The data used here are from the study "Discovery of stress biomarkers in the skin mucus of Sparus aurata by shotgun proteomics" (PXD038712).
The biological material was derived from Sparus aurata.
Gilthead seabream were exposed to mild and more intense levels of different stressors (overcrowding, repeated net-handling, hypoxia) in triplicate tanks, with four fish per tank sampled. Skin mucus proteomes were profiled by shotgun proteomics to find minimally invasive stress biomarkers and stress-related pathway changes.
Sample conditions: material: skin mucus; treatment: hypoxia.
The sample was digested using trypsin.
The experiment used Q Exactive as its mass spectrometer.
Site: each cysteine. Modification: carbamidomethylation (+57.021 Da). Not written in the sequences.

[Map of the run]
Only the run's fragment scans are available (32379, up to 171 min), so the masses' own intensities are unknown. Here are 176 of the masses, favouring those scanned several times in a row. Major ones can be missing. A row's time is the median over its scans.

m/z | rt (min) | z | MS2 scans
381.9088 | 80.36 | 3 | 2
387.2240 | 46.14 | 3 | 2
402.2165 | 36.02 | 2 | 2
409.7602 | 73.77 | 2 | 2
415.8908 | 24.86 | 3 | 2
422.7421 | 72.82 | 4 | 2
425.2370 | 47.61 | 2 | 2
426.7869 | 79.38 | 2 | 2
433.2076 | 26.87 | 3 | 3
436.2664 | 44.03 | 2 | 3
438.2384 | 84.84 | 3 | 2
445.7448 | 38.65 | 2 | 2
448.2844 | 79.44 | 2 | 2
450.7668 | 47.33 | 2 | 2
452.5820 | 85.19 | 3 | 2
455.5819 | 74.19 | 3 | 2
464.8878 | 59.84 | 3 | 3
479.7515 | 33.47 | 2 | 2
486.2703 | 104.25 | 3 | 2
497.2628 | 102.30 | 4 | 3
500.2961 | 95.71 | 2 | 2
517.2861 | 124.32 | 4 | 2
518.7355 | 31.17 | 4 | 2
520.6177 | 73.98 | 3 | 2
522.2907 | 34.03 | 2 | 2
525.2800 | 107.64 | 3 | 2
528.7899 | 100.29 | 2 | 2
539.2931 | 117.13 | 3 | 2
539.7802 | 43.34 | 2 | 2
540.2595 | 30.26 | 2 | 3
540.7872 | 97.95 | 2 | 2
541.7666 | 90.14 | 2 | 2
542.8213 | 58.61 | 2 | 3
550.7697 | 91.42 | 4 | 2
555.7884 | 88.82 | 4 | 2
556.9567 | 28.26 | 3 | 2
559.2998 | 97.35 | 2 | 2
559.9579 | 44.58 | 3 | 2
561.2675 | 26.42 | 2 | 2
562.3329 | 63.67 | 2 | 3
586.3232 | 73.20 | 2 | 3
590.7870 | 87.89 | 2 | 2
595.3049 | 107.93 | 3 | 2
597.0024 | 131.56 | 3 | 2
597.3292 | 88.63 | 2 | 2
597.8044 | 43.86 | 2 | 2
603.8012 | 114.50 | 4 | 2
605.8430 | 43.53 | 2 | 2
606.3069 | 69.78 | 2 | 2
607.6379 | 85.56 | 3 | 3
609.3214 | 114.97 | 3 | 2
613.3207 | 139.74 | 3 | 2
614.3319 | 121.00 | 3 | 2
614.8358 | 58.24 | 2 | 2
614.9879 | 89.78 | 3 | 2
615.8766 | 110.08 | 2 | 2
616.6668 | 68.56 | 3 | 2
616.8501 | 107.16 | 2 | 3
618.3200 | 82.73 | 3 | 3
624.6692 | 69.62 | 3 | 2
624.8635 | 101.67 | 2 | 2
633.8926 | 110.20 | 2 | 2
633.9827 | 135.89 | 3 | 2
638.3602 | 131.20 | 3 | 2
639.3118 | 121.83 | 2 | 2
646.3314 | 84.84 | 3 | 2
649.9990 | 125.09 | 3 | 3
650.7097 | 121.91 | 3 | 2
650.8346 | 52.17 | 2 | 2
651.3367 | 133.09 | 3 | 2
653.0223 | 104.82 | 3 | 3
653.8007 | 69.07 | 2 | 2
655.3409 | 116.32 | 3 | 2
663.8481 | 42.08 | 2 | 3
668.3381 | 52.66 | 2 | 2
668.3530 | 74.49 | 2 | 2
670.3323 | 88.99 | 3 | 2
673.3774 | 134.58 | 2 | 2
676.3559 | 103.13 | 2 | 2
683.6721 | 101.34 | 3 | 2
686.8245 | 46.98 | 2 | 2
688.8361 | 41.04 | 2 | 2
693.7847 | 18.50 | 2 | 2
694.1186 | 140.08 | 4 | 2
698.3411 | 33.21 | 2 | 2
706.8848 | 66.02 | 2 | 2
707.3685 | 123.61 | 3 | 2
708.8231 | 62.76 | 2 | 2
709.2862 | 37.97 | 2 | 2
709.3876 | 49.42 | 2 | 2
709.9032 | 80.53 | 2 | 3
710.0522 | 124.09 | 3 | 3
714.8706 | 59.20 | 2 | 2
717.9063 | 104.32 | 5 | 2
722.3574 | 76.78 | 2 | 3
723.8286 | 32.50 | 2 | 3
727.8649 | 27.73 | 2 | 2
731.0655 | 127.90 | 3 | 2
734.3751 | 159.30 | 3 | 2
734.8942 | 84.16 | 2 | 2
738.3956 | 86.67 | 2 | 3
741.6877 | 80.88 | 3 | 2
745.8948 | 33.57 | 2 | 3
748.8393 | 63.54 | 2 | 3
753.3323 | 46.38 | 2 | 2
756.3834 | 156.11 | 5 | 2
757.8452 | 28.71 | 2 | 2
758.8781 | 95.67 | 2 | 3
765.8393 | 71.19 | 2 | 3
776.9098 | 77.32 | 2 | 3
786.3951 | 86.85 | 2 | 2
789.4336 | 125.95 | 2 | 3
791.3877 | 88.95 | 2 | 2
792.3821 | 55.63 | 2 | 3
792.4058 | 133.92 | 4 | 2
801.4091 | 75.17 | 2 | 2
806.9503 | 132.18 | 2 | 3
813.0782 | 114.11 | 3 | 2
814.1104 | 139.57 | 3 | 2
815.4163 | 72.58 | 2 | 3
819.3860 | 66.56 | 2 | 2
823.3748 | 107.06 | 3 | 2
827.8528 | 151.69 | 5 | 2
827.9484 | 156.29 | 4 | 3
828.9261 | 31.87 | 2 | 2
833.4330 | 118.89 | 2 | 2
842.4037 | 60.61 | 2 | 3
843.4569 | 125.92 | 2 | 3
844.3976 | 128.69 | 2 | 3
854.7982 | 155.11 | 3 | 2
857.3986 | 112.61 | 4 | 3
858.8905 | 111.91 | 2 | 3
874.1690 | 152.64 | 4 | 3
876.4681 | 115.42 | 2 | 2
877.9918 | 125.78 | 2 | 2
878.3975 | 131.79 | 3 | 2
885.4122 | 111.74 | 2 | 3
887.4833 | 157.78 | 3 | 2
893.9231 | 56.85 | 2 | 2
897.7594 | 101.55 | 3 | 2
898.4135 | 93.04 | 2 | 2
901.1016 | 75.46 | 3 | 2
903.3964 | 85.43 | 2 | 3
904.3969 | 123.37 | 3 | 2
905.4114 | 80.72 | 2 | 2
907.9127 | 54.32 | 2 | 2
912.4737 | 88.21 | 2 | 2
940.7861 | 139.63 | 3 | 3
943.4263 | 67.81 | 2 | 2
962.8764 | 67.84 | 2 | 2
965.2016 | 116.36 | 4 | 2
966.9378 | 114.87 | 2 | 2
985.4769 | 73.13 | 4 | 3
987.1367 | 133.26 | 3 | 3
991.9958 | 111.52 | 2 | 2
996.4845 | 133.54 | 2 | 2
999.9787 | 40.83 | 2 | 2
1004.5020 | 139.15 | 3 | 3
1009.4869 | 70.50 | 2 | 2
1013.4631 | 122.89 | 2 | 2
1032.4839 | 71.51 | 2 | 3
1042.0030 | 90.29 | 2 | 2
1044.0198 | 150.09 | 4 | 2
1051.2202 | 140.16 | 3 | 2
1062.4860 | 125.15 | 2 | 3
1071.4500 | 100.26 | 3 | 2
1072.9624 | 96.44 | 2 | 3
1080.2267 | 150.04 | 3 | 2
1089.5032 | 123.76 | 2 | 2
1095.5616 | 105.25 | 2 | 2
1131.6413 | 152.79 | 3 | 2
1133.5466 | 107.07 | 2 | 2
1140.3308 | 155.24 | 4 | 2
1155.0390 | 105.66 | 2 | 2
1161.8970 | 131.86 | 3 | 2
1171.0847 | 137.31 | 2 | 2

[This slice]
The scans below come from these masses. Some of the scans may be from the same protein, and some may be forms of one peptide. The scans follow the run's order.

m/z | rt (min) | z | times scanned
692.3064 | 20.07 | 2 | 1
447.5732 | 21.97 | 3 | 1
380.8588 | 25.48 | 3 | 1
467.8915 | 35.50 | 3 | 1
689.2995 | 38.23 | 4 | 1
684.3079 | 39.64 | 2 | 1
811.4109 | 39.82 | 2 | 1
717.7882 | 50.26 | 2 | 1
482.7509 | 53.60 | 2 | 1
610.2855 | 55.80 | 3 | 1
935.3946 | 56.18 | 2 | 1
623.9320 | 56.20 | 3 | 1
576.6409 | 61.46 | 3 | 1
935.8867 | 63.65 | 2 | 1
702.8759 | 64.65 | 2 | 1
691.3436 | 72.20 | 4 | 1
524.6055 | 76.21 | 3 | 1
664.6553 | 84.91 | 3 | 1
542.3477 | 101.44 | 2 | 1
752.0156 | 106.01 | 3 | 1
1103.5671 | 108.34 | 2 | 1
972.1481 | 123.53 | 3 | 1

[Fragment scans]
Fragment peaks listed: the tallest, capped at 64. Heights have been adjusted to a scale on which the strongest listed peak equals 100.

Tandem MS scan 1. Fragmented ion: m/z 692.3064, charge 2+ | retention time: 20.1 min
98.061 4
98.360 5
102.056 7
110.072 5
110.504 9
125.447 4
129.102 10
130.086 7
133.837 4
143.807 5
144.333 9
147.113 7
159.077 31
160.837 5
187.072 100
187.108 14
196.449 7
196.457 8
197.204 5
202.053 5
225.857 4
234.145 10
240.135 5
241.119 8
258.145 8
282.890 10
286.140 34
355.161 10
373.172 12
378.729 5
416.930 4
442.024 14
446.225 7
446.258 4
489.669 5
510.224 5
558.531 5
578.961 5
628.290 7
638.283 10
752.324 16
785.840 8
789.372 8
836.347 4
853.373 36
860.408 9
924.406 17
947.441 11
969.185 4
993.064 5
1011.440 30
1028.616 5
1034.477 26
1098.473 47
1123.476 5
Peptide call: DAVSSATNQM(+15.99)ESK
How sure: near certain, 99%
Could also be: none in contention
Source protein: Kinectin 1 (KTN1, A0A671USY5)
Matched peaks:
- y1, 147.113
- y2, 234.145
- y4, 510.224
- y5, 638.283
- y6, 752.324
- y7, 853.373
- y8, 924.406
- y9, 1011.440
- y10, 1098.473
- b2, 187.072
- b3, 286.140
- b4, 373.172
- y1-18, 129.102
- y1-17, 130.086
- y4-64, 446.225
- y7-64, 789.372
- y7-17, 836.347
- y8-64, 860.408
- y9-64, 947.441
- y10-64, 1034.477
- b4-18, 355.161
- a2, 159.077
- a3, 258.145
- int. VS, 187.108
- imm. E, 102.056

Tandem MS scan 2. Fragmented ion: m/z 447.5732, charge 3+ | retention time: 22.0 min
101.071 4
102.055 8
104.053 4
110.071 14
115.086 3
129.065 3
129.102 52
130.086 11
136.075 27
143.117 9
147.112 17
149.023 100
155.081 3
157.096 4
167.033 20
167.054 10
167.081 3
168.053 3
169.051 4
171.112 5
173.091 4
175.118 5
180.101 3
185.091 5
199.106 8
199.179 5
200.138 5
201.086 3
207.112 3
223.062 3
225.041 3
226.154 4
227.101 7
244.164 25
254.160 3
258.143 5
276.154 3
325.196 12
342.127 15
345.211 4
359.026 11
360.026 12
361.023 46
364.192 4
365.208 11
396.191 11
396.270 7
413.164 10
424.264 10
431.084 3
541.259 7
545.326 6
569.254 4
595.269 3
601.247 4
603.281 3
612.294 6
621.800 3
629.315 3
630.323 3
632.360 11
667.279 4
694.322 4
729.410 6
Peptide call: AKPEDAPSVTTPK
How sure: near certain, 99%
Could also be: none in contention
Source protein: RB binding protein 6, ubiquitin ligase (RBBP6, A0A671V6H2)
Matched peaks:
- y1, 147.112
- y2, 244.164
- y3, 345.211
- y5, 545.326
- y6, 632.360
- y7, 729.410
- y7^2, 365.208
- b2, 200.138
- b5, 541.259
- b6, 612.294
- y1-18, 129.102
- y1-17, 130.086
- y2-18, 226.154
- b6-17, 595.269
- imm. E, 102.055

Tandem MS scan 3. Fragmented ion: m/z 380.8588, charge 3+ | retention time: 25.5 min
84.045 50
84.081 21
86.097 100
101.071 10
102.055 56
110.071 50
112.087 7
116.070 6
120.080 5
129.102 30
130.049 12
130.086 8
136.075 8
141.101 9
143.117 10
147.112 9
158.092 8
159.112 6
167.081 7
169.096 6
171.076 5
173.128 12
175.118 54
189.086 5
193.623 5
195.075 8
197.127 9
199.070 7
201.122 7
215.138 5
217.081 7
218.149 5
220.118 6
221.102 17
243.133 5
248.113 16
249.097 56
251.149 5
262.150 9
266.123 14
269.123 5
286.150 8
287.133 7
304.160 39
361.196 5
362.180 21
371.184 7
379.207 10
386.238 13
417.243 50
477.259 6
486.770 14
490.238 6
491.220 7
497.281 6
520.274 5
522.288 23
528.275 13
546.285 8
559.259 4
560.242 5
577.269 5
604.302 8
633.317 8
Peptide call: QHLESELER
How sure: near certain, 99%
Could also be: none in contention
Source protein: Kinectin 1 (KTN1, A0A671USY5)
Matched peaks:
- y1, 175.118
- y2, 304.160
- y3, 417.243
- y4, 546.285
- y5, 633.317
- b2, 266.123
- b3, 379.207
- y1-17, 158.092
- y2-18, 286.150
- y2-17, 287.133
- y4-18, 528.275
- b2-18, 248.113
- b2-17, 249.097
- b3-18, 361.196
- b3-17, 362.180
- b4-18, 490.238
- b4-17, 491.220
- b5-18, 577.269
- a1, 101.071
- int. ES-28, 189.086
- int. ES-18, 199.070
- int. LE-28, 215.138
- int. ES, 217.081
- int. LE, 243.133
- int. HL, 251.149
- imm. E-18, 84.045
- imm. L/I, 86.097
- imm. E, 102.055
- imm. H, 110.071
- imm. R-17, 112.087

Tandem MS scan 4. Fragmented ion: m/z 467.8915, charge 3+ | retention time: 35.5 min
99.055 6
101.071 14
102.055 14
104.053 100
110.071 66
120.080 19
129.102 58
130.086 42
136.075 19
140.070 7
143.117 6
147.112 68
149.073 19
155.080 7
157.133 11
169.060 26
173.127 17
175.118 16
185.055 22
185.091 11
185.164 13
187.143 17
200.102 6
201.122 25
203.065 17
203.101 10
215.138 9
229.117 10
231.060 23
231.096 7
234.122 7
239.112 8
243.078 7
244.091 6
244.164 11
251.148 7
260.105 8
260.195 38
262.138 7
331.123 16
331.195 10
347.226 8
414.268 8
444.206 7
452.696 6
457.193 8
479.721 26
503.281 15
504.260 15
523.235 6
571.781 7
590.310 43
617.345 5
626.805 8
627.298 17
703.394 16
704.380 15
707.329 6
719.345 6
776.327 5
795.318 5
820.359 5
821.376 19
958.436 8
Peptide call: MQALHNDNMSLK
How sure: near certain, 99%
Could also be: none in contention
Source protein: Kinectin 1 (KTN1, A0A671USY5)
Matched peaks:
- y1, 147.112
- y2, 260.195
- y3, 347.226
- y6, 707.329
- y7, 821.376
- y8, 958.436
- y8^2, 479.721
- y10^2, 571.781
- b2, 260.105
- y1-18, 129.102
- y1-17, 130.086
- y11-18^2, 626.805
- y11-17^2, 627.298
- b2-17, 243.078
- imm. Q, 101.071
- imm. M, 104.053
- imm. H, 110.071

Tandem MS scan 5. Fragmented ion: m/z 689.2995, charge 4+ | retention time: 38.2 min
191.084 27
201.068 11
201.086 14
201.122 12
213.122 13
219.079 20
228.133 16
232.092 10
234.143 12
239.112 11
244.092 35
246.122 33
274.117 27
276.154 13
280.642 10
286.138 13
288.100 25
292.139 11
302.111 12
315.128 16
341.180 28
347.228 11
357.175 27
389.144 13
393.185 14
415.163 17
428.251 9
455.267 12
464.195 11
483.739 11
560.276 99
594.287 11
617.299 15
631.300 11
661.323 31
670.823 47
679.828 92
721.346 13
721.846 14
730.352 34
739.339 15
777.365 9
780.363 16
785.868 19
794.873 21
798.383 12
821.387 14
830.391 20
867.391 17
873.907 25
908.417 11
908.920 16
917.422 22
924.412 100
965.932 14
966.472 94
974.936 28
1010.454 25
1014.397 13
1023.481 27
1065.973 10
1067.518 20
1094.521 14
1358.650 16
Peptide call: MSSWDQADSSAETPGHTPAHTPSNSR
How sure: near certain, 99%
Could also be: none in contention
Source protein: Splicing factor 3B subunit 1 (SF3B1, A0A671YK81)
Matched peaks:
- y5, 560.276
- y5^2, 280.642
- y6, 661.323
- y7, 798.383
- y9, 966.472
- y9^2, 483.739
- y10, 1067.518
- y12^2, 631.300
- y13, 1358.650
- y13^2, 679.828
- y14^2, 730.352
- y15^2, 794.873
- y16^2, 830.391
- y17^2, 873.907
- y18^2, 917.422
- y19^2, 974.936
- y20^2, 1010.454
- b2, 219.079
- y13-18^2, 670.823
- y14-18^2, 721.346
- y15-18^2, 785.868
- y16-18^2, 821.387
- y18-18^2, 908.417
- y19-18^2, 965.932
- y21-17^2, 1065.973
- b2-18, 201.068
- b3-18, 288.100
- a2, 191.084
- int. AE, 201.086
- int. HT, 239.112
- int. DQ, 244.092
- int. SW-28, 246.122
- int. SW, 274.117
- int. TPS, 286.138
- int. PGH, 292.139
- int. WD, 302.111
- int. DQA, 315.128
- int. SWD, 389.144
- int. TPGH, 393.185
- y14-18^2 13C, 721.846
- y18-18^2 13C, 908.920

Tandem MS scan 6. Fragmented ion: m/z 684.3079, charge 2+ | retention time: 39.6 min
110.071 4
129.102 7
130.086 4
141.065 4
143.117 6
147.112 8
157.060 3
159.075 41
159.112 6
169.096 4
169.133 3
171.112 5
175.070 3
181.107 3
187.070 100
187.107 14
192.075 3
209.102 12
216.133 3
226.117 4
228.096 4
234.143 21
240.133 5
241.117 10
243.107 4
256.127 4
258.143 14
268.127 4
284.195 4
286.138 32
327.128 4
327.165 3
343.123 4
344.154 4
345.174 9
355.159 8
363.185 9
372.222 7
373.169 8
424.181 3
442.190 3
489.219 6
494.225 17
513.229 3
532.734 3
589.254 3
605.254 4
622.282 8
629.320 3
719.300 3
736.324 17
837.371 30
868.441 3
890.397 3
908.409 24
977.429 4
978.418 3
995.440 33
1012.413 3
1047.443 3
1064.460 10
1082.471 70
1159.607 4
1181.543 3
Relative to scan 1, the neutral mass is about 16.00 Da lighter. Shared peaks include scan 1's b2, b3, b4, y1 and y2. Shifted by that mass: that scan's y4 to 494.225, y5 to 622.282, y6 to 736.324, y7 to 837.371, y8 to 908.409.
Peptide call: DAVSSATNQMESK
How sure: near certain, 99%
Could also be: none in contention
Source protein: Kinectin 1 (KTN1, A0A671USY5)
Matched peaks:
- y1, 147.112
- y2, 234.143
- y3, 363.185
- y4, 494.225
- y5, 622.282
- y6, 736.324
- y7, 837.371
- y8, 908.409
- y9, 995.440
- y10, 1082.471
- y11, 1181.543
- b2, 187.070
- b3, 286.138
- b4, 373.169
- y1-18, 129.102
- y1-17, 130.086
- y2-18, 216.133
- y3-18, 345.174
- y5-17, 605.254
- y6-17, 719.300
- y8-18, 890.397
- y9-18, 977.429
- y9-17, 978.418
- y9-18^2, 489.219
- y10-18, 1064.460
- y10-18^2, 532.734
- b3-18, 268.127
- b4-18, 355.159
- b5-18, 442.190
- b6-18, 513.229
- a2, 159.075
- a3, 258.143
- int. AV-28, 143.117
- int. SS-18, 157.060
- int. VS-28, 159.112
- int. VS-18, 169.096
- int. AV, 171.112
- int. SS, 175.070
- int. VS, 187.107
- int. NQ, 243.107
- int. TNQ, 344.154

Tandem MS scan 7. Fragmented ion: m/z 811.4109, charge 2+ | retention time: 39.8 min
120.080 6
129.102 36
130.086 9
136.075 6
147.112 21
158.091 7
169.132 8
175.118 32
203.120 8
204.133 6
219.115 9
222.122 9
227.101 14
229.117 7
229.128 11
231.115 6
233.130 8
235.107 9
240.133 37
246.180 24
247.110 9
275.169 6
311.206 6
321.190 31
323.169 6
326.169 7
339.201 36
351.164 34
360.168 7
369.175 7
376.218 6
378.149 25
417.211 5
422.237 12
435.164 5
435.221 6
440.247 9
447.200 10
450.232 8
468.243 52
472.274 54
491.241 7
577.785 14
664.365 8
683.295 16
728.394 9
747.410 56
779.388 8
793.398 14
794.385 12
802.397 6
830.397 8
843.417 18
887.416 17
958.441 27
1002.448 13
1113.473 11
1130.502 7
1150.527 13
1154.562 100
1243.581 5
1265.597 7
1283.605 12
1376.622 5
Peptide call: (-17.03)-QKVEPVDDQQPEVK
How sure: near certain, 99%
Could also be: none in contention
Source protein: Kinectin 1 (KTN1, A0A671USY5)
Matched peaks:
- y1, 147.112
- y2, 246.180
- y4, 472.274
- y6, 728.394
- y7, 843.417
- y8, 958.441
- y10, 1154.562
- y10^2, 577.785
- y11, 1283.605
- b2, 240.133
- b3, 339.201
- b4, 468.243
- b6, 664.365
- b7, 779.388
- b10, 1150.527
- b12, 1376.622
- y1-18, 129.102
- y1-17, 130.086
- y11-18, 1265.597
- b2-18, 222.122
- b3-18, 321.190
- b4-18, 450.232
- a3, 311.206
- a4, 440.247
- precursor-18^2, 802.397
- int. EP, 227.101
- int. VE, 229.117
- int. VEP, 326.169
- int. PVDDQQ, 683.295

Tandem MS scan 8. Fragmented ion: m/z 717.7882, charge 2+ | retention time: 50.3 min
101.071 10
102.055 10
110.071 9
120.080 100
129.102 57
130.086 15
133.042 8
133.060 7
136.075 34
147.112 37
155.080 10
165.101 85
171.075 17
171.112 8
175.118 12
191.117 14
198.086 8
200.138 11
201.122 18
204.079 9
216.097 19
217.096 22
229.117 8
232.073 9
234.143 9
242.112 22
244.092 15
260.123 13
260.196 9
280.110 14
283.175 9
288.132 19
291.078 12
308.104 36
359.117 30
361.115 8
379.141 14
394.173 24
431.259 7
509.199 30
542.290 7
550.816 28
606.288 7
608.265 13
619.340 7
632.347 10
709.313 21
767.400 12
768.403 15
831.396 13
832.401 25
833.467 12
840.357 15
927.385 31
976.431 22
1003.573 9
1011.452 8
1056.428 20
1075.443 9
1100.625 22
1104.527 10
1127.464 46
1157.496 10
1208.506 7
Peptide call: FCAESMTVDCSK
How sure: near certain, 99%
Could also be: none in contention
Source protein: a variant or close relative of GTPase IMAP family member 7-like (LOC115591705, A0A671V9X4)
Matched peaks:
- y1, 147.112
- y2, 234.143
- y3, 394.173
- y4, 509.199
- y5, 608.265
- y6, 709.313
- y7, 840.357
- y8, 927.385
- y9, 1056.428
- y10, 1127.464
- b2, 308.104
- b3, 379.141
- y1-18, 129.102
- y1-17, 130.086
- a2, 280.110
- int. CAE, 361.115
- imm. E, 102.055
- imm. F, 120.080
- imm. C(cam), 133.042
Another precursor seems to contribute: GGTLKDDEWGNIK, 2+, precursor 716.86. Ions: b3 216.097, y2 260.196, y4 431.259, y8 976.431, y9 1104.527

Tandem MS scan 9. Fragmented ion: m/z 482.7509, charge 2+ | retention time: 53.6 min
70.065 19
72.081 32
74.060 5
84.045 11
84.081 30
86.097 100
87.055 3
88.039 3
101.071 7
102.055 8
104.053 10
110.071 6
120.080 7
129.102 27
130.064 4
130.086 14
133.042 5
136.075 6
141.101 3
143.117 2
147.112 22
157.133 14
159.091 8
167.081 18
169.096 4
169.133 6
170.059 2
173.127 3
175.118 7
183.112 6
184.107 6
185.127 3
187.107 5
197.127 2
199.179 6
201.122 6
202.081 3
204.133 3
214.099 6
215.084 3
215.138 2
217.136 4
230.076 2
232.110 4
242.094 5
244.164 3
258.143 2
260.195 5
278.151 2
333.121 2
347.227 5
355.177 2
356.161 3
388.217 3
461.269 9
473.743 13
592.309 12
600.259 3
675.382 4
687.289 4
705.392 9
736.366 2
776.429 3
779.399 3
Peptide call: QMLMNSLK
How sure: near certain, 99%
Could also be: none in contention
Source protein: Inosine-uridine preferring nucleoside hydrolase-like (LOC115576895, A0A671UFI0)
Matched peaks:
- y1, 147.112
- y2, 260.195
- y3, 347.227
- y4, 461.269
- y5, 592.309
- y6, 705.392
- y1-18, 129.102
- y1-17, 130.086
- b2-18, 242.094
- b3-18, 355.177
- b3-17, 356.161
- b5-18, 600.259
- b6-18, 687.289
- a1, 101.071
- a2, 232.110
- precursor-18^2, 473.743
- int. SL-28, 173.127
- int. SL-18, 183.112
- int. SL, 201.122
- int. NS, 202.081
- int. MNS, 333.121
- imm. Q-17, 84.045
- imm. K-17, 84.081
- imm. L/I, 86.097
- imm. N, 87.055
- imm. M, 104.053

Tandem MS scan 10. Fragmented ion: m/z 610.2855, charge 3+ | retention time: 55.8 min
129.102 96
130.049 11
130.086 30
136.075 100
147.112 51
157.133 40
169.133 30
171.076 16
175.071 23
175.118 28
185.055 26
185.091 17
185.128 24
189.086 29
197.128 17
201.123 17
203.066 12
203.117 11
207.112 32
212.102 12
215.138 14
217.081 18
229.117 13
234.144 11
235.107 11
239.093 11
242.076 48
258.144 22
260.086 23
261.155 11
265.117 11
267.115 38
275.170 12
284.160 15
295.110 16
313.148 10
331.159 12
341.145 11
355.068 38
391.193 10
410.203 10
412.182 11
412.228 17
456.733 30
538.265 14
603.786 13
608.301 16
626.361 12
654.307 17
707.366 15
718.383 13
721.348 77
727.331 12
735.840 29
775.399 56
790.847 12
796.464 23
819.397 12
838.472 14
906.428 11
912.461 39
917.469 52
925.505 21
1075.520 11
Peptide call: DSGVYTMYHGTSVANAR
How sure: very likely, 90%
Could also be: none in contention
Source protein: Grass carp reovirus (GCRV)-induced gene 2p (A0A671Y0D0)
Matched peaks:
- y1, 175.118
- y7, 718.383
- y8, 775.399
- y9, 912.461
- y9^2, 456.733
- y10, 1075.520
- y10^2, 538.265
- y11^2, 603.786
- y12^2, 654.307
- y13^2, 735.840
- b2, 203.066
- b3, 260.086
- y13-17^2, 727.331
- b2-18, 185.055
- b3-18, 242.076
- b4-18, 341.145
- a2, 175.071
- int. SVA, 258.144
- imm. Y, 136.075

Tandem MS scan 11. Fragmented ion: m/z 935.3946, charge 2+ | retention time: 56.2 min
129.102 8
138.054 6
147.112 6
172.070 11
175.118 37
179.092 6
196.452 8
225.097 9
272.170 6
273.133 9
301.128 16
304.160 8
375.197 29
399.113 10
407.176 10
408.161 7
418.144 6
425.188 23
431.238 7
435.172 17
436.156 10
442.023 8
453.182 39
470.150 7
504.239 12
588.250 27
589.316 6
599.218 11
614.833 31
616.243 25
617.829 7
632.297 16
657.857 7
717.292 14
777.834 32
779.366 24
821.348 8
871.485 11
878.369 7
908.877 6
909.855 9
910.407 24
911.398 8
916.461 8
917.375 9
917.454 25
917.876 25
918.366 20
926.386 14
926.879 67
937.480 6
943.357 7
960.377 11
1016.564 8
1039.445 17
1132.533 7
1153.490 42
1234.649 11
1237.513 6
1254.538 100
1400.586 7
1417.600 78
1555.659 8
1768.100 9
Peptide call: NGGSHYTNEMFQEAER
How sure: near certain, 99%
Could also be: none in contention
Source protein: GTPase IMAP family member 7-like (LOC115591705, A0A671V9X4)
Matched peaks:
- y1, 175.118
- y2, 304.160
- y3, 375.197
- y4, 504.239
- y5, 632.297
- y6, 779.366
- y7, 910.407
- y8, 1039.445
- y9, 1153.490
- y10, 1254.538
- y11, 1417.600
- y12^2, 777.834
- y13^2, 821.348
- y15^2, 878.369
- b2, 172.070
- b5, 453.182
- b6, 616.243
- b7, 717.292
- b9, 960.377
- y10-17, 1237.513
- b5-18, 435.172
- b5-17, 436.156
- b6-17, 599.218
- b9-17, 943.357
- a5, 425.188
- a6, 588.250
- precursor-18^2, 926.386
- precursor-17^2, 926.879
- int. SH, 225.097
- int. HY-28, 273.133
- int. HY, 301.128
- int. MFQ, 407.176

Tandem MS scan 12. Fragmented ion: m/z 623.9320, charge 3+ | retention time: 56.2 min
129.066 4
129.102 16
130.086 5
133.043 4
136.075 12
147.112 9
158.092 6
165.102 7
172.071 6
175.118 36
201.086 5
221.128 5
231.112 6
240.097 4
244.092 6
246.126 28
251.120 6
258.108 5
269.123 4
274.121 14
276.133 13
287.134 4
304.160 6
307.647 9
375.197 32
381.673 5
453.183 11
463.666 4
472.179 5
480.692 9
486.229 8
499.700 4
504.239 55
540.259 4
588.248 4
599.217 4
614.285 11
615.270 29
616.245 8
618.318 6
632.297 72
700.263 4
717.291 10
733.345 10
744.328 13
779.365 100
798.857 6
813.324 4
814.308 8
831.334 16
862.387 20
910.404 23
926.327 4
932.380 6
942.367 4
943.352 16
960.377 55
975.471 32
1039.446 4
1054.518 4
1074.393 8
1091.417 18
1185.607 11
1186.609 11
The same neutral mass as scan 11, in a different charge state and at about the same time. Recurring here: scan 11's y1, y2, y3, y4, y5, y6, y7 and y8.
Peptide call: NGGSHYTNEMFQEAER
How sure: near certain, 99%
Could also be: none in contention
Source protein: GTPase IMAP family member 7-like (LOC115591705, A0A671V9X4)
Matched peaks:
- y1, 175.118
- y2, 304.160
- y3, 375.197
- y4, 504.239
- y5, 632.297
- y6, 779.365
- y7, 910.404
- y8, 1039.446
- b2, 172.071
- b5, 453.183
- b6, 616.245
- b7, 717.291
- b8, 831.334
- b9, 960.377
- b9^2, 480.692
- b10, 1091.417
- y1-17, 158.092
- y2-17, 287.134
- y4-18, 486.229
- y5-18, 614.285
- y5-17, 615.270
- y5-18^2, 307.647
- y6-17^2, 381.673
- b6-17, 599.217
- b7-17, 700.263
- b8-18, 813.324
- b8-17, 814.308
- b9-18, 942.367
- b9-17, 943.352
- b9-17^2, 472.179
- b10-17, 1074.393
- a6, 588.248
- a9, 932.380
- int. EA, 201.086
- int. QE-18, 240.097
- int. NE, 244.092
- int. QE, 258.108
- int. FQ, 276.133
- imm. Y, 136.075

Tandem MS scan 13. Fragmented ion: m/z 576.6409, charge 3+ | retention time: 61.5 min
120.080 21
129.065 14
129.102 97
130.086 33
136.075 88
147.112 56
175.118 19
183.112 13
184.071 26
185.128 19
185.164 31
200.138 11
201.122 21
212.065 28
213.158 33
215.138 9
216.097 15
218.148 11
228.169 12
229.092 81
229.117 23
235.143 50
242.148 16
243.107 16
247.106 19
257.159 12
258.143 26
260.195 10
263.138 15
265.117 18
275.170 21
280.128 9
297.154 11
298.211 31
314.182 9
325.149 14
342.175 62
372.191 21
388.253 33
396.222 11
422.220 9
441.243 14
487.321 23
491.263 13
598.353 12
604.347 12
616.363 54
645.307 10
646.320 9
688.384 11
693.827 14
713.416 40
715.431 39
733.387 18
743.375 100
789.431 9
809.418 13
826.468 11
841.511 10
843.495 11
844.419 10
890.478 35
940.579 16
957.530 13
Peptide call: NNLVNNTNQVEVLQK with an M+1 precursor
How sure: very likely, 90%
Could also be: none in contention
Source protein: RNA helicase (DDX19B, A0A671WUJ4)
Matched peaks:
- y1, 147.112
- y2, 275.170
- y3, 388.253
- y4, 487.321
- y5, 616.363
- y6, 715.431
- y7, 843.495
- y8, 957.530
- b2, 229.092
- b3, 342.175
- b4, 441.243
- y1-18, 129.102
- y1-17, 130.086
- y2-18, 257.159
- y2-17, 258.143
- y5-18, 598.353
- y7-17, 826.468
- b2-17, 212.065
- b3-17, 325.149
- a3, 314.182

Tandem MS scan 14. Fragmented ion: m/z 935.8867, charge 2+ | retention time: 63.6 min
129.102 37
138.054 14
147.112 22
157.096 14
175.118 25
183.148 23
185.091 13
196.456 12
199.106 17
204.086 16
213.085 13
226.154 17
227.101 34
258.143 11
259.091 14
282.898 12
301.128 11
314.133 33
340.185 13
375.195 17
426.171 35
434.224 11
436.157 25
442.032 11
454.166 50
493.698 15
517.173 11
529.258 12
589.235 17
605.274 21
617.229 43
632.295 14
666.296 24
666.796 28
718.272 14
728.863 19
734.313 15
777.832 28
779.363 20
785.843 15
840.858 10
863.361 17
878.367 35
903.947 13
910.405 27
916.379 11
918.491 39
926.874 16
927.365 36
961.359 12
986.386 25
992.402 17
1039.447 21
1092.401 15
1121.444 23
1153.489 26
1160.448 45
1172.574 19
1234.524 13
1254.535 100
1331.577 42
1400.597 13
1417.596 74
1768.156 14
Against scan 11, this peptide measures about 0.98 Da heavier. Recurring here: that scan's y6, y7, y8, y9, y10, y11, y12^2 and y15^2. Shifted by that mass: scan 11's b5 to 454.166, b6 to 617.229, b7 to 718.272, b9 to 961.359.
Peptide call: N(+0.98)GGSHYTNEMFQEAER
How sure: near certain, 99%
Could also be: none in contention
Source protein: GTPase IMAP family member 7-like (LOC115591705, A0A671V9X4)
Matched peaks:
- y1, 175.118
- y3, 375.195
- y5, 632.295
- y6, 779.363
- y7, 910.405
- y8, 1039.447
- y9, 1153.489
- y10, 1254.535
- y11, 1417.596
- y12^2, 777.832
- y15^2, 878.367
- b5, 454.166
- b6, 617.229
- b7, 718.272
- b9, 961.359
- b10, 1092.401
- y14-18^2, 840.858
- b5-18, 436.157
- a5, 426.171
- a6, 589.235
- precursor-18^2, 926.874
- precursor-17^2, 927.365
- int. HY, 301.128

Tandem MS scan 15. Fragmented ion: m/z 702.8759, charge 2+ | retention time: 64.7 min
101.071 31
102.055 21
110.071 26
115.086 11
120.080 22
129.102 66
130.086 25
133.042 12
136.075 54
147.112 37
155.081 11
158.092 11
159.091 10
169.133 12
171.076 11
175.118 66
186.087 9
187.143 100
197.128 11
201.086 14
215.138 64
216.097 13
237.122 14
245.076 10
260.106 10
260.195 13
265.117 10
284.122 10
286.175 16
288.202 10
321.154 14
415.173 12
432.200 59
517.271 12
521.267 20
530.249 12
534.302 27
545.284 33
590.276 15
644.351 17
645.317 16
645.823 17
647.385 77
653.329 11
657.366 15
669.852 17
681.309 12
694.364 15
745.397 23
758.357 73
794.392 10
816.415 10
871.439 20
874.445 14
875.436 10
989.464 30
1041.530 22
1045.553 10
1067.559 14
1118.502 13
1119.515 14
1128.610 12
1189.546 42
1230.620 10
Peptide call: VCNRLDIPVYR
How sure: near certain, 99%
Could also be: none in contention
Source protein: Inosine-uridine preferring nucleoside hydrolase-like (LOC115576895, A0A671UFI0)
Matched peaks:
- y1, 175.118
- y4, 534.302
- y5, 647.385
- y10^2, 653.329
- b2, 260.106
- b4, 530.249
- b6, 758.357
- b7, 871.439
- b9, 1067.559
- b10, 1230.620
- y1-17, 158.092
- y2-17, 321.154
- y4-17, 517.271
- y9-17, 1128.610
- precursor-17^2, 694.364
- imm. C(cam), 133.042
- imm. Y, 136.075
Another precursor seems to contribute: TLAEDETVLPCR, 2+, precursor 702.35. Ions: b2 215.138, b3 286.175, y3 432.200, y4 545.284, y5 644.351, y6 745.397, y7 874.445, y8 989.464, y9 1118.502, y10 1189.546

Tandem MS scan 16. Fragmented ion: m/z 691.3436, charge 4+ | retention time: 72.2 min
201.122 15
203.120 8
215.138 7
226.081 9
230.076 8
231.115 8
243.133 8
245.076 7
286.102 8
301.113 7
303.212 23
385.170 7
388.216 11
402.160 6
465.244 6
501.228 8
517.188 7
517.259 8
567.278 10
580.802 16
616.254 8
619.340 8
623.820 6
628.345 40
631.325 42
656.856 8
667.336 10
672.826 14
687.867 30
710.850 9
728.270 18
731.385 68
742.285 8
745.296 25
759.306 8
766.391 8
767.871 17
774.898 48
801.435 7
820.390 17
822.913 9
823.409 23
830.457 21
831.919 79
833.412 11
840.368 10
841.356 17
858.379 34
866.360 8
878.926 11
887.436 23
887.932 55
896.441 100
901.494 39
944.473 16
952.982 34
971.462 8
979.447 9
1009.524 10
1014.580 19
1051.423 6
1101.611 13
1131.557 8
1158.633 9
Peptide call: VTDNADELIENSSLTSQREEIDRK
How sure: near certain, 99%
Could also be: none in contention
Source protein: Kinectin 1 (KTN1, A0A671USY5)
Matched peaks:
- y2, 303.212
- y9^2, 580.802
- y10^2, 631.325
- y11^2, 687.867
- y12^2, 731.385
- y13^2, 774.898
- y14^2, 831.919
- y15^2, 896.441
- y16^2, 952.982
- y17^2, 1009.524
- y19^2, 1131.557
- b2, 201.122
- b5, 501.228
- b6, 616.254
- b7, 745.296
- b8, 858.379
- b9, 971.462
- y13-17^2, 766.391
- y14-18^2, 822.913
- y14-17^2, 823.409
- y15-18^2, 887.436
- y15-17^2, 887.932
- y16-17^2, 944.473
- b7-17, 728.270
- b8-18, 840.368
- b8-17, 841.356
- int. LT, 215.138
- int. DN, 230.076
- int. EL, 243.133
- int. DE, 245.076
- int. DNA, 301.113
- int. TDNA, 402.160

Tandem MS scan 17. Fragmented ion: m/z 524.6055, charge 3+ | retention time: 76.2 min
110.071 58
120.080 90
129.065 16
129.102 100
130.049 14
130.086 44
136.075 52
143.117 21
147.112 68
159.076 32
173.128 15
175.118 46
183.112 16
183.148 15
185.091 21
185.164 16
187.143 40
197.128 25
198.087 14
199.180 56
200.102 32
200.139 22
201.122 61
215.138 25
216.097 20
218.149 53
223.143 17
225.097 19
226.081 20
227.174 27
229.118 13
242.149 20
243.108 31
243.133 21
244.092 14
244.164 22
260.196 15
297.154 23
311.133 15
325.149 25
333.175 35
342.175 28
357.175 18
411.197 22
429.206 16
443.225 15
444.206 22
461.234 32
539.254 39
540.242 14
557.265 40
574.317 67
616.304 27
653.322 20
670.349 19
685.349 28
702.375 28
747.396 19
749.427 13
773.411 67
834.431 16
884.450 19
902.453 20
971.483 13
Peptide call: QNVSQLEAQLQDAK
How sure: near certain, 99%
Could also be: none in contention
Source protein: Kinectin 1 (KTN1, A0A671USY5)
Matched peaks:
- y1, 147.112
- y2, 218.149
- y3, 333.175
- y4, 461.234
- y5, 574.317
- y6, 702.375
- y7, 773.411
- y8, 902.453
- b2, 243.108
- b3, 342.175
- b4, 429.206
- b5, 557.265
- b6, 670.349
- y1-18, 129.102
- y1-17, 130.086
- y2-18, 200.139
- y2-17, 201.122
- y4-18, 443.225
- y4-17, 444.206
- y6-17, 685.349
- y8-18, 884.450
- b2-18, 225.097
- b2-17, 226.081
- b3-17, 325.149
- b4-18, 411.197
- b5-18, 539.254
- b5-17, 540.242
- b6-17, 653.322
- int. SQ-18, 198.087
- int. AQ, 200.102
- int. LE-28, 215.138
- int. SQ, 216.097
- int. QL, 242.149
- int. LE, 243.133
- int. QD, 244.092
- int. LQD, 357.175

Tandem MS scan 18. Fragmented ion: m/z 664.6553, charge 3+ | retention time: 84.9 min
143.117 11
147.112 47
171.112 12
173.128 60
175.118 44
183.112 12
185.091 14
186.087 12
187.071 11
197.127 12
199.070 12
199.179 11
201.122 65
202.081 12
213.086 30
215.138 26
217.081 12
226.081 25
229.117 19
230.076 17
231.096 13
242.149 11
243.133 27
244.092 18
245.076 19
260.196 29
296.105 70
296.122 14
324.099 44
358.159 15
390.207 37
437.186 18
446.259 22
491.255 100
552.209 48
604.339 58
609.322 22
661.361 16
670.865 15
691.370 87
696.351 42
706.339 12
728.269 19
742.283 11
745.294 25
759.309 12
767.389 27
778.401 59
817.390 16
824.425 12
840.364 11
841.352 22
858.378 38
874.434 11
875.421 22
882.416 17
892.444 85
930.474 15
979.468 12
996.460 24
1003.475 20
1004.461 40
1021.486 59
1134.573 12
Relative to scan 16, the neutral mass is about 770.40 Da lighter. Recurring here: that scan's b2, b7 and b8.
Peptide call: VTDNADELIENSSLTSQR
How sure: near certain, 99%
Could also be: none in contention
Source protein: Kinectin 1 (KTN1, A0A671USY5)
Matched peaks:
- y1, 175.118
- y3, 390.207
- y4, 491.255
- y5, 604.339
- y6, 691.370
- y7, 778.401
- y8, 892.444
- y9, 1021.486
- y10, 1134.573
- b2, 201.122
- b7, 745.294
- b8, 858.378
- y8-18, 874.434
- y8-17, 875.421
- y9-18, 1003.475
- y9-17, 1004.461
- b2-18, 183.112
- b7-17, 728.269
- b8-18, 840.364
- b8-17, 841.352
- a2, 173.128
- int. NA, 186.087
- int. AD, 187.071
- int. LT-18, 197.127
- int. TD-18, 199.070
- int. NS, 202.081
- int. LT, 215.138
- int. TD, 217.081
- int. EN-18, 226.081
- int. DN, 230.076
- int. EL, 243.133
- int. EN, 244.092
- int. DE, 245.076
- int. DEL, 358.159
Another precursor seems to contribute: CYLDPDTENDASYGELK, 3+, precursor 663.95. Ions: y1 147.112, y2 260.196, b2 324.099, b3 437.186, y4 446.259, b4 552.209, y5 609.322, y6 696.351, y7 767.389, y8 882.416, y9 996.460

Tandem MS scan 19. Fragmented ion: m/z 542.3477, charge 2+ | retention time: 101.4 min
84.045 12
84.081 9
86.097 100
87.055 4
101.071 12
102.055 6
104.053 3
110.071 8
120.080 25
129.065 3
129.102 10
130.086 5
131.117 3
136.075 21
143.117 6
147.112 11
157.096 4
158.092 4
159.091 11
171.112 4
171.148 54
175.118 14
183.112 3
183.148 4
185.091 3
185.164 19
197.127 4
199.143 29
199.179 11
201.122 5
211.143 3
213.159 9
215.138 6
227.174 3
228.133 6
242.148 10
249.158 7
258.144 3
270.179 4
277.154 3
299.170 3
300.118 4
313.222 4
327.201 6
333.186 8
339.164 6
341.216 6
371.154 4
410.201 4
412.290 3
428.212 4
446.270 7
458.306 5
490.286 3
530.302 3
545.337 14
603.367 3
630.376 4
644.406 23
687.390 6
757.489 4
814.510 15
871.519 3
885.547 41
Peptide call: VVAGIVSGILR
How sure: near certain, 99%
Could also be: none in contention
Source protein: GTPase IMAP family member 7-like (LOC115591705, A0A671V9X4)
Matched peaks:
- y1, 175.118
- y4, 458.306
- y5, 545.337
- y6, 644.406
- y7, 757.489
- y8, 814.510
- y9, 885.547
- b2, 199.143
- b3, 270.179
- b4, 327.201
- y1-17, 158.092
- a2, 171.148
- int. AG-28, 101.071
- int. AG, 129.065
- int. VA-28, 143.117
- int. VA, 171.112
- int. IV-28, 185.164
- int. IL-28, 199.179
- int. IV, 213.159
- int. IL, 227.174
- int. VAG, 228.133
- int. AGI, 242.148
- int. SGI, 258.144
- int. VAGI, 341.216
- imm. L/I, 86.097

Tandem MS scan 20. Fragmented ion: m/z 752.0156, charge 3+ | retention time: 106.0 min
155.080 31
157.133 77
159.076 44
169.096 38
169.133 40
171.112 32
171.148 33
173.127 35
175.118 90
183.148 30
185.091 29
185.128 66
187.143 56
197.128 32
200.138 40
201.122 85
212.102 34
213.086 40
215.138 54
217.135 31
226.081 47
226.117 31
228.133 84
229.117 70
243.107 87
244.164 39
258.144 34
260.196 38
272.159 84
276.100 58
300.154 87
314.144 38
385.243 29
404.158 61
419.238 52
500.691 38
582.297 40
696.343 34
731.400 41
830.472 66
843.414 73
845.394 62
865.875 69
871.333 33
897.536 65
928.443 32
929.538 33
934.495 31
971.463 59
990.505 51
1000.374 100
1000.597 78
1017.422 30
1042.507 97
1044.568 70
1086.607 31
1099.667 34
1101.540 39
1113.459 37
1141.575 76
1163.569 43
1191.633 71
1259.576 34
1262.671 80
Peptide call: CHETTNQEIVAQFNYPFR
How sure: near certain, 99%
Could also be: none in contention
Source protein: Synaptophysin like 2 (SYPL2, A0A671TK32)
Matched peaks:
- y1, 175.118
- y3, 419.238
- y4, 582.297
- y5, 696.343
- y6, 843.414
- y7, 971.463
- y8, 1042.507
- y9, 1141.575
- b7, 871.333
- b8, 1000.374
- b8^2, 500.691
- b9, 1113.459

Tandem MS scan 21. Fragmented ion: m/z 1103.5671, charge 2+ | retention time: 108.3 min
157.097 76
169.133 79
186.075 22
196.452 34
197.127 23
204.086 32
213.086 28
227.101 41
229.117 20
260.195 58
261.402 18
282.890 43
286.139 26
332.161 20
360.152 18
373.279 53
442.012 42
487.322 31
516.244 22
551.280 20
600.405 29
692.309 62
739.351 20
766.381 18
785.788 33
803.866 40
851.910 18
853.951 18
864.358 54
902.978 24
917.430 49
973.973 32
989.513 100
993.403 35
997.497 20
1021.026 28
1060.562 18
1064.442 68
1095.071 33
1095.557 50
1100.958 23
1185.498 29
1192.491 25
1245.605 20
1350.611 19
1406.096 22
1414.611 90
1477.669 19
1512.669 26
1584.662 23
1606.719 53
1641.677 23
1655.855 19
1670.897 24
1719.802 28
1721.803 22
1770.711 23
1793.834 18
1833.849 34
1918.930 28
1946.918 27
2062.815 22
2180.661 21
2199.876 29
Peptide call: LDGSYTEAIRQNEELNLLK
How sure: very likely, 90%
Could also be: none in contention
Source protein: Kinectin 1 (KTN1, A0A671USY5)
Matched peaks:
- y2, 260.195
- y3, 373.279
- y4, 487.322
- y5, 600.405
- y14, 1670.897
- y17^2, 989.513
- b2, 229.117
- b3, 286.139
- b13, 1477.669
- b13^2, 739.351
- b14, 1606.719
- b14^2, 803.866
- b15, 1719.802
- b16, 1833.849
- b16^2, 917.430
- b17, 1946.918
- b17^2, 973.973
- a17, 1918.930

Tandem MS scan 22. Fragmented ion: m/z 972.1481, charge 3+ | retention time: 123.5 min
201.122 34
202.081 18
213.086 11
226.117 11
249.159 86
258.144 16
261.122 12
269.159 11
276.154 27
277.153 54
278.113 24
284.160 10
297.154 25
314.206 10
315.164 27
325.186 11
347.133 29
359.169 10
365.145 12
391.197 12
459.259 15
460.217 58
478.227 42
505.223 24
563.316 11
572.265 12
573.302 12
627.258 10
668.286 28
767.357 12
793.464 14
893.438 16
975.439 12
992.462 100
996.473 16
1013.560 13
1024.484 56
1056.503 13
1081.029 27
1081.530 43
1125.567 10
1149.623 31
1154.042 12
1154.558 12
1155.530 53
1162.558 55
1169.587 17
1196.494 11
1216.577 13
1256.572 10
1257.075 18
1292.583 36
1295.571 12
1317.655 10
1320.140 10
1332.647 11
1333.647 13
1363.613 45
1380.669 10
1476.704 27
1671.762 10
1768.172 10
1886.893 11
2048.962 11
Peptide call: IYNSIYIGSQDALIAHYPQVYNDEK
How sure: near certain, 99%
Could also be: none in contention
Source protein: Splicing factor 3B subunit 1 (SF3B1, A0A671YK81)
Matched peaks:
- y2, 276.154
- y4, 505.223
- y5, 668.286
- y6, 767.357
- y8, 992.462
- y9, 1155.530
- y10, 1292.583
- y11, 1363.613
- y12, 1476.704
- y18^2, 1024.484
- y19^2, 1081.029
- y20^2, 1162.558
- b2, 277.153
- b3, 391.197
- b4, 478.227
- b23^2, 1320.140
- y2-18, 258.144
- y8-17, 975.439
- y16-17, 1886.893
- y20-17^2, 1154.042
- b4-18, 460.217
- b5-18, 573.302
- a2, 249.159
- int. SI, 201.122
- int. NS, 202.081
- int. PQ, 226.117
- int. YP, 261.122
- int. YN, 278.113
- int. NSI-18, 297.154
- int. NSI, 315.164
- int. PQV, 325.186
- int. YNS-18, 347.133
- int. YNS, 365.145
- y19^2 13C, 1081.530

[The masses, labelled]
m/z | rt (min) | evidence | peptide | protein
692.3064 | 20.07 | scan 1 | DAVSSATNQM(+15.99)ESK | KTN1
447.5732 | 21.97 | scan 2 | AKPEDAPSVTTPK | RBBP6
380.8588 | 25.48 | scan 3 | QHLESELER | KTN1
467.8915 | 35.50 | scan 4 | MQALHNDNMSLK | KTN1
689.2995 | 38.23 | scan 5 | MSSWDQADSSAETPGHTPAHTPSNSR | SF3B1
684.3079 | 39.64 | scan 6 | DAVSSATNQMESK | KTN1
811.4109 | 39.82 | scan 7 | (-17.03)-QKVEPVDDQQPEVK | KTN1
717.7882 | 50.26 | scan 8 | FCAESMTVDCSK | a variant or close relative of GTPase IMAP family member 7-like (A0A671V9X4)
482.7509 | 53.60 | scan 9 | QMLMNSLK | Inosine-uridine preferring nucleoside hydrolase-like (A0A671UFI0)
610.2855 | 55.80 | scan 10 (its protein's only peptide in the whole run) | DSGVYTMYHGTSVANAR | Grass carp reovirus (GCRV)-induced gene 2p (A0A671Y0D0) (rests on one peptide)
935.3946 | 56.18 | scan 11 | NGGSHYTNEMFQEAER | GTPase IMAP family member 7-like (A0A671V9X4)
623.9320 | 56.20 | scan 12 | NGGSHYTNEMFQEAER | GTPase IMAP family member 7-like (A0A671V9X4)
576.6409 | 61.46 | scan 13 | NNLVNNTNQVEVLQK with an M+1 precursor | DDX19B
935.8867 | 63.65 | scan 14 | N(+0.98)GGSHYTNEMFQEAER | GTPase IMAP family member 7-like (A0A671V9X4)
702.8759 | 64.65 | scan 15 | VCNRLDIPVYR | Inosine-uridine preferring nucleoside hydrolase-like (A0A671UFI0)
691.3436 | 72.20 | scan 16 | VTDNADELIENSSLTSQREEIDRK | KTN1
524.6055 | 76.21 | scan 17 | QNVSQLEAQLQDAK | KTN1
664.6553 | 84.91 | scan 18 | VTDNADELIENSSLTSQR | KTN1
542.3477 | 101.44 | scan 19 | VVAGIVSGILR | GTPase IMAP family member 7-like (A0A671V9X4)
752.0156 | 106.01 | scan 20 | CHETTNQEIVAQFNYPFR | SYPL2
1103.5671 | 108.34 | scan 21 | LDGSYTEAIRQNEELNLLK | KTN1
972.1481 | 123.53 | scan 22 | IYNSIYIGSQDALIAHYPQVYNDEK | SF3B1

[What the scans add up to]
- Scans 1, 3, 4, 6, 7, 16, 17, 18 and 21: 8 peptides of Kinectin 1 (KTN1, A0A671USY5). These scans cover residues 225-238, 471-483, 525-538, 690-701, 1086-1094, 1120-1138 and 1179-1202 of its 1242 residues.
- Scans 5 and 22: 2 peptides of Splicing factor 3B subunit 1 (SF3B1, A0A671YK81). These scans cover residues 217-242 and 1278-1302 of its 1314 residues.
- Scans 8, 11, 12, 14 and 19: 3 peptides of GTPase IMAP family member 7-like (LOC115591705, A0A671V9X4) or of its close relatives.
- Scans 9 and 15: 2 peptides of Inosine-uridine preferring nucleoside hydrolase-like (LOC115576895, A0A671UFI0). These scans cover residues 213-223 and 465-472 of its 472 residues.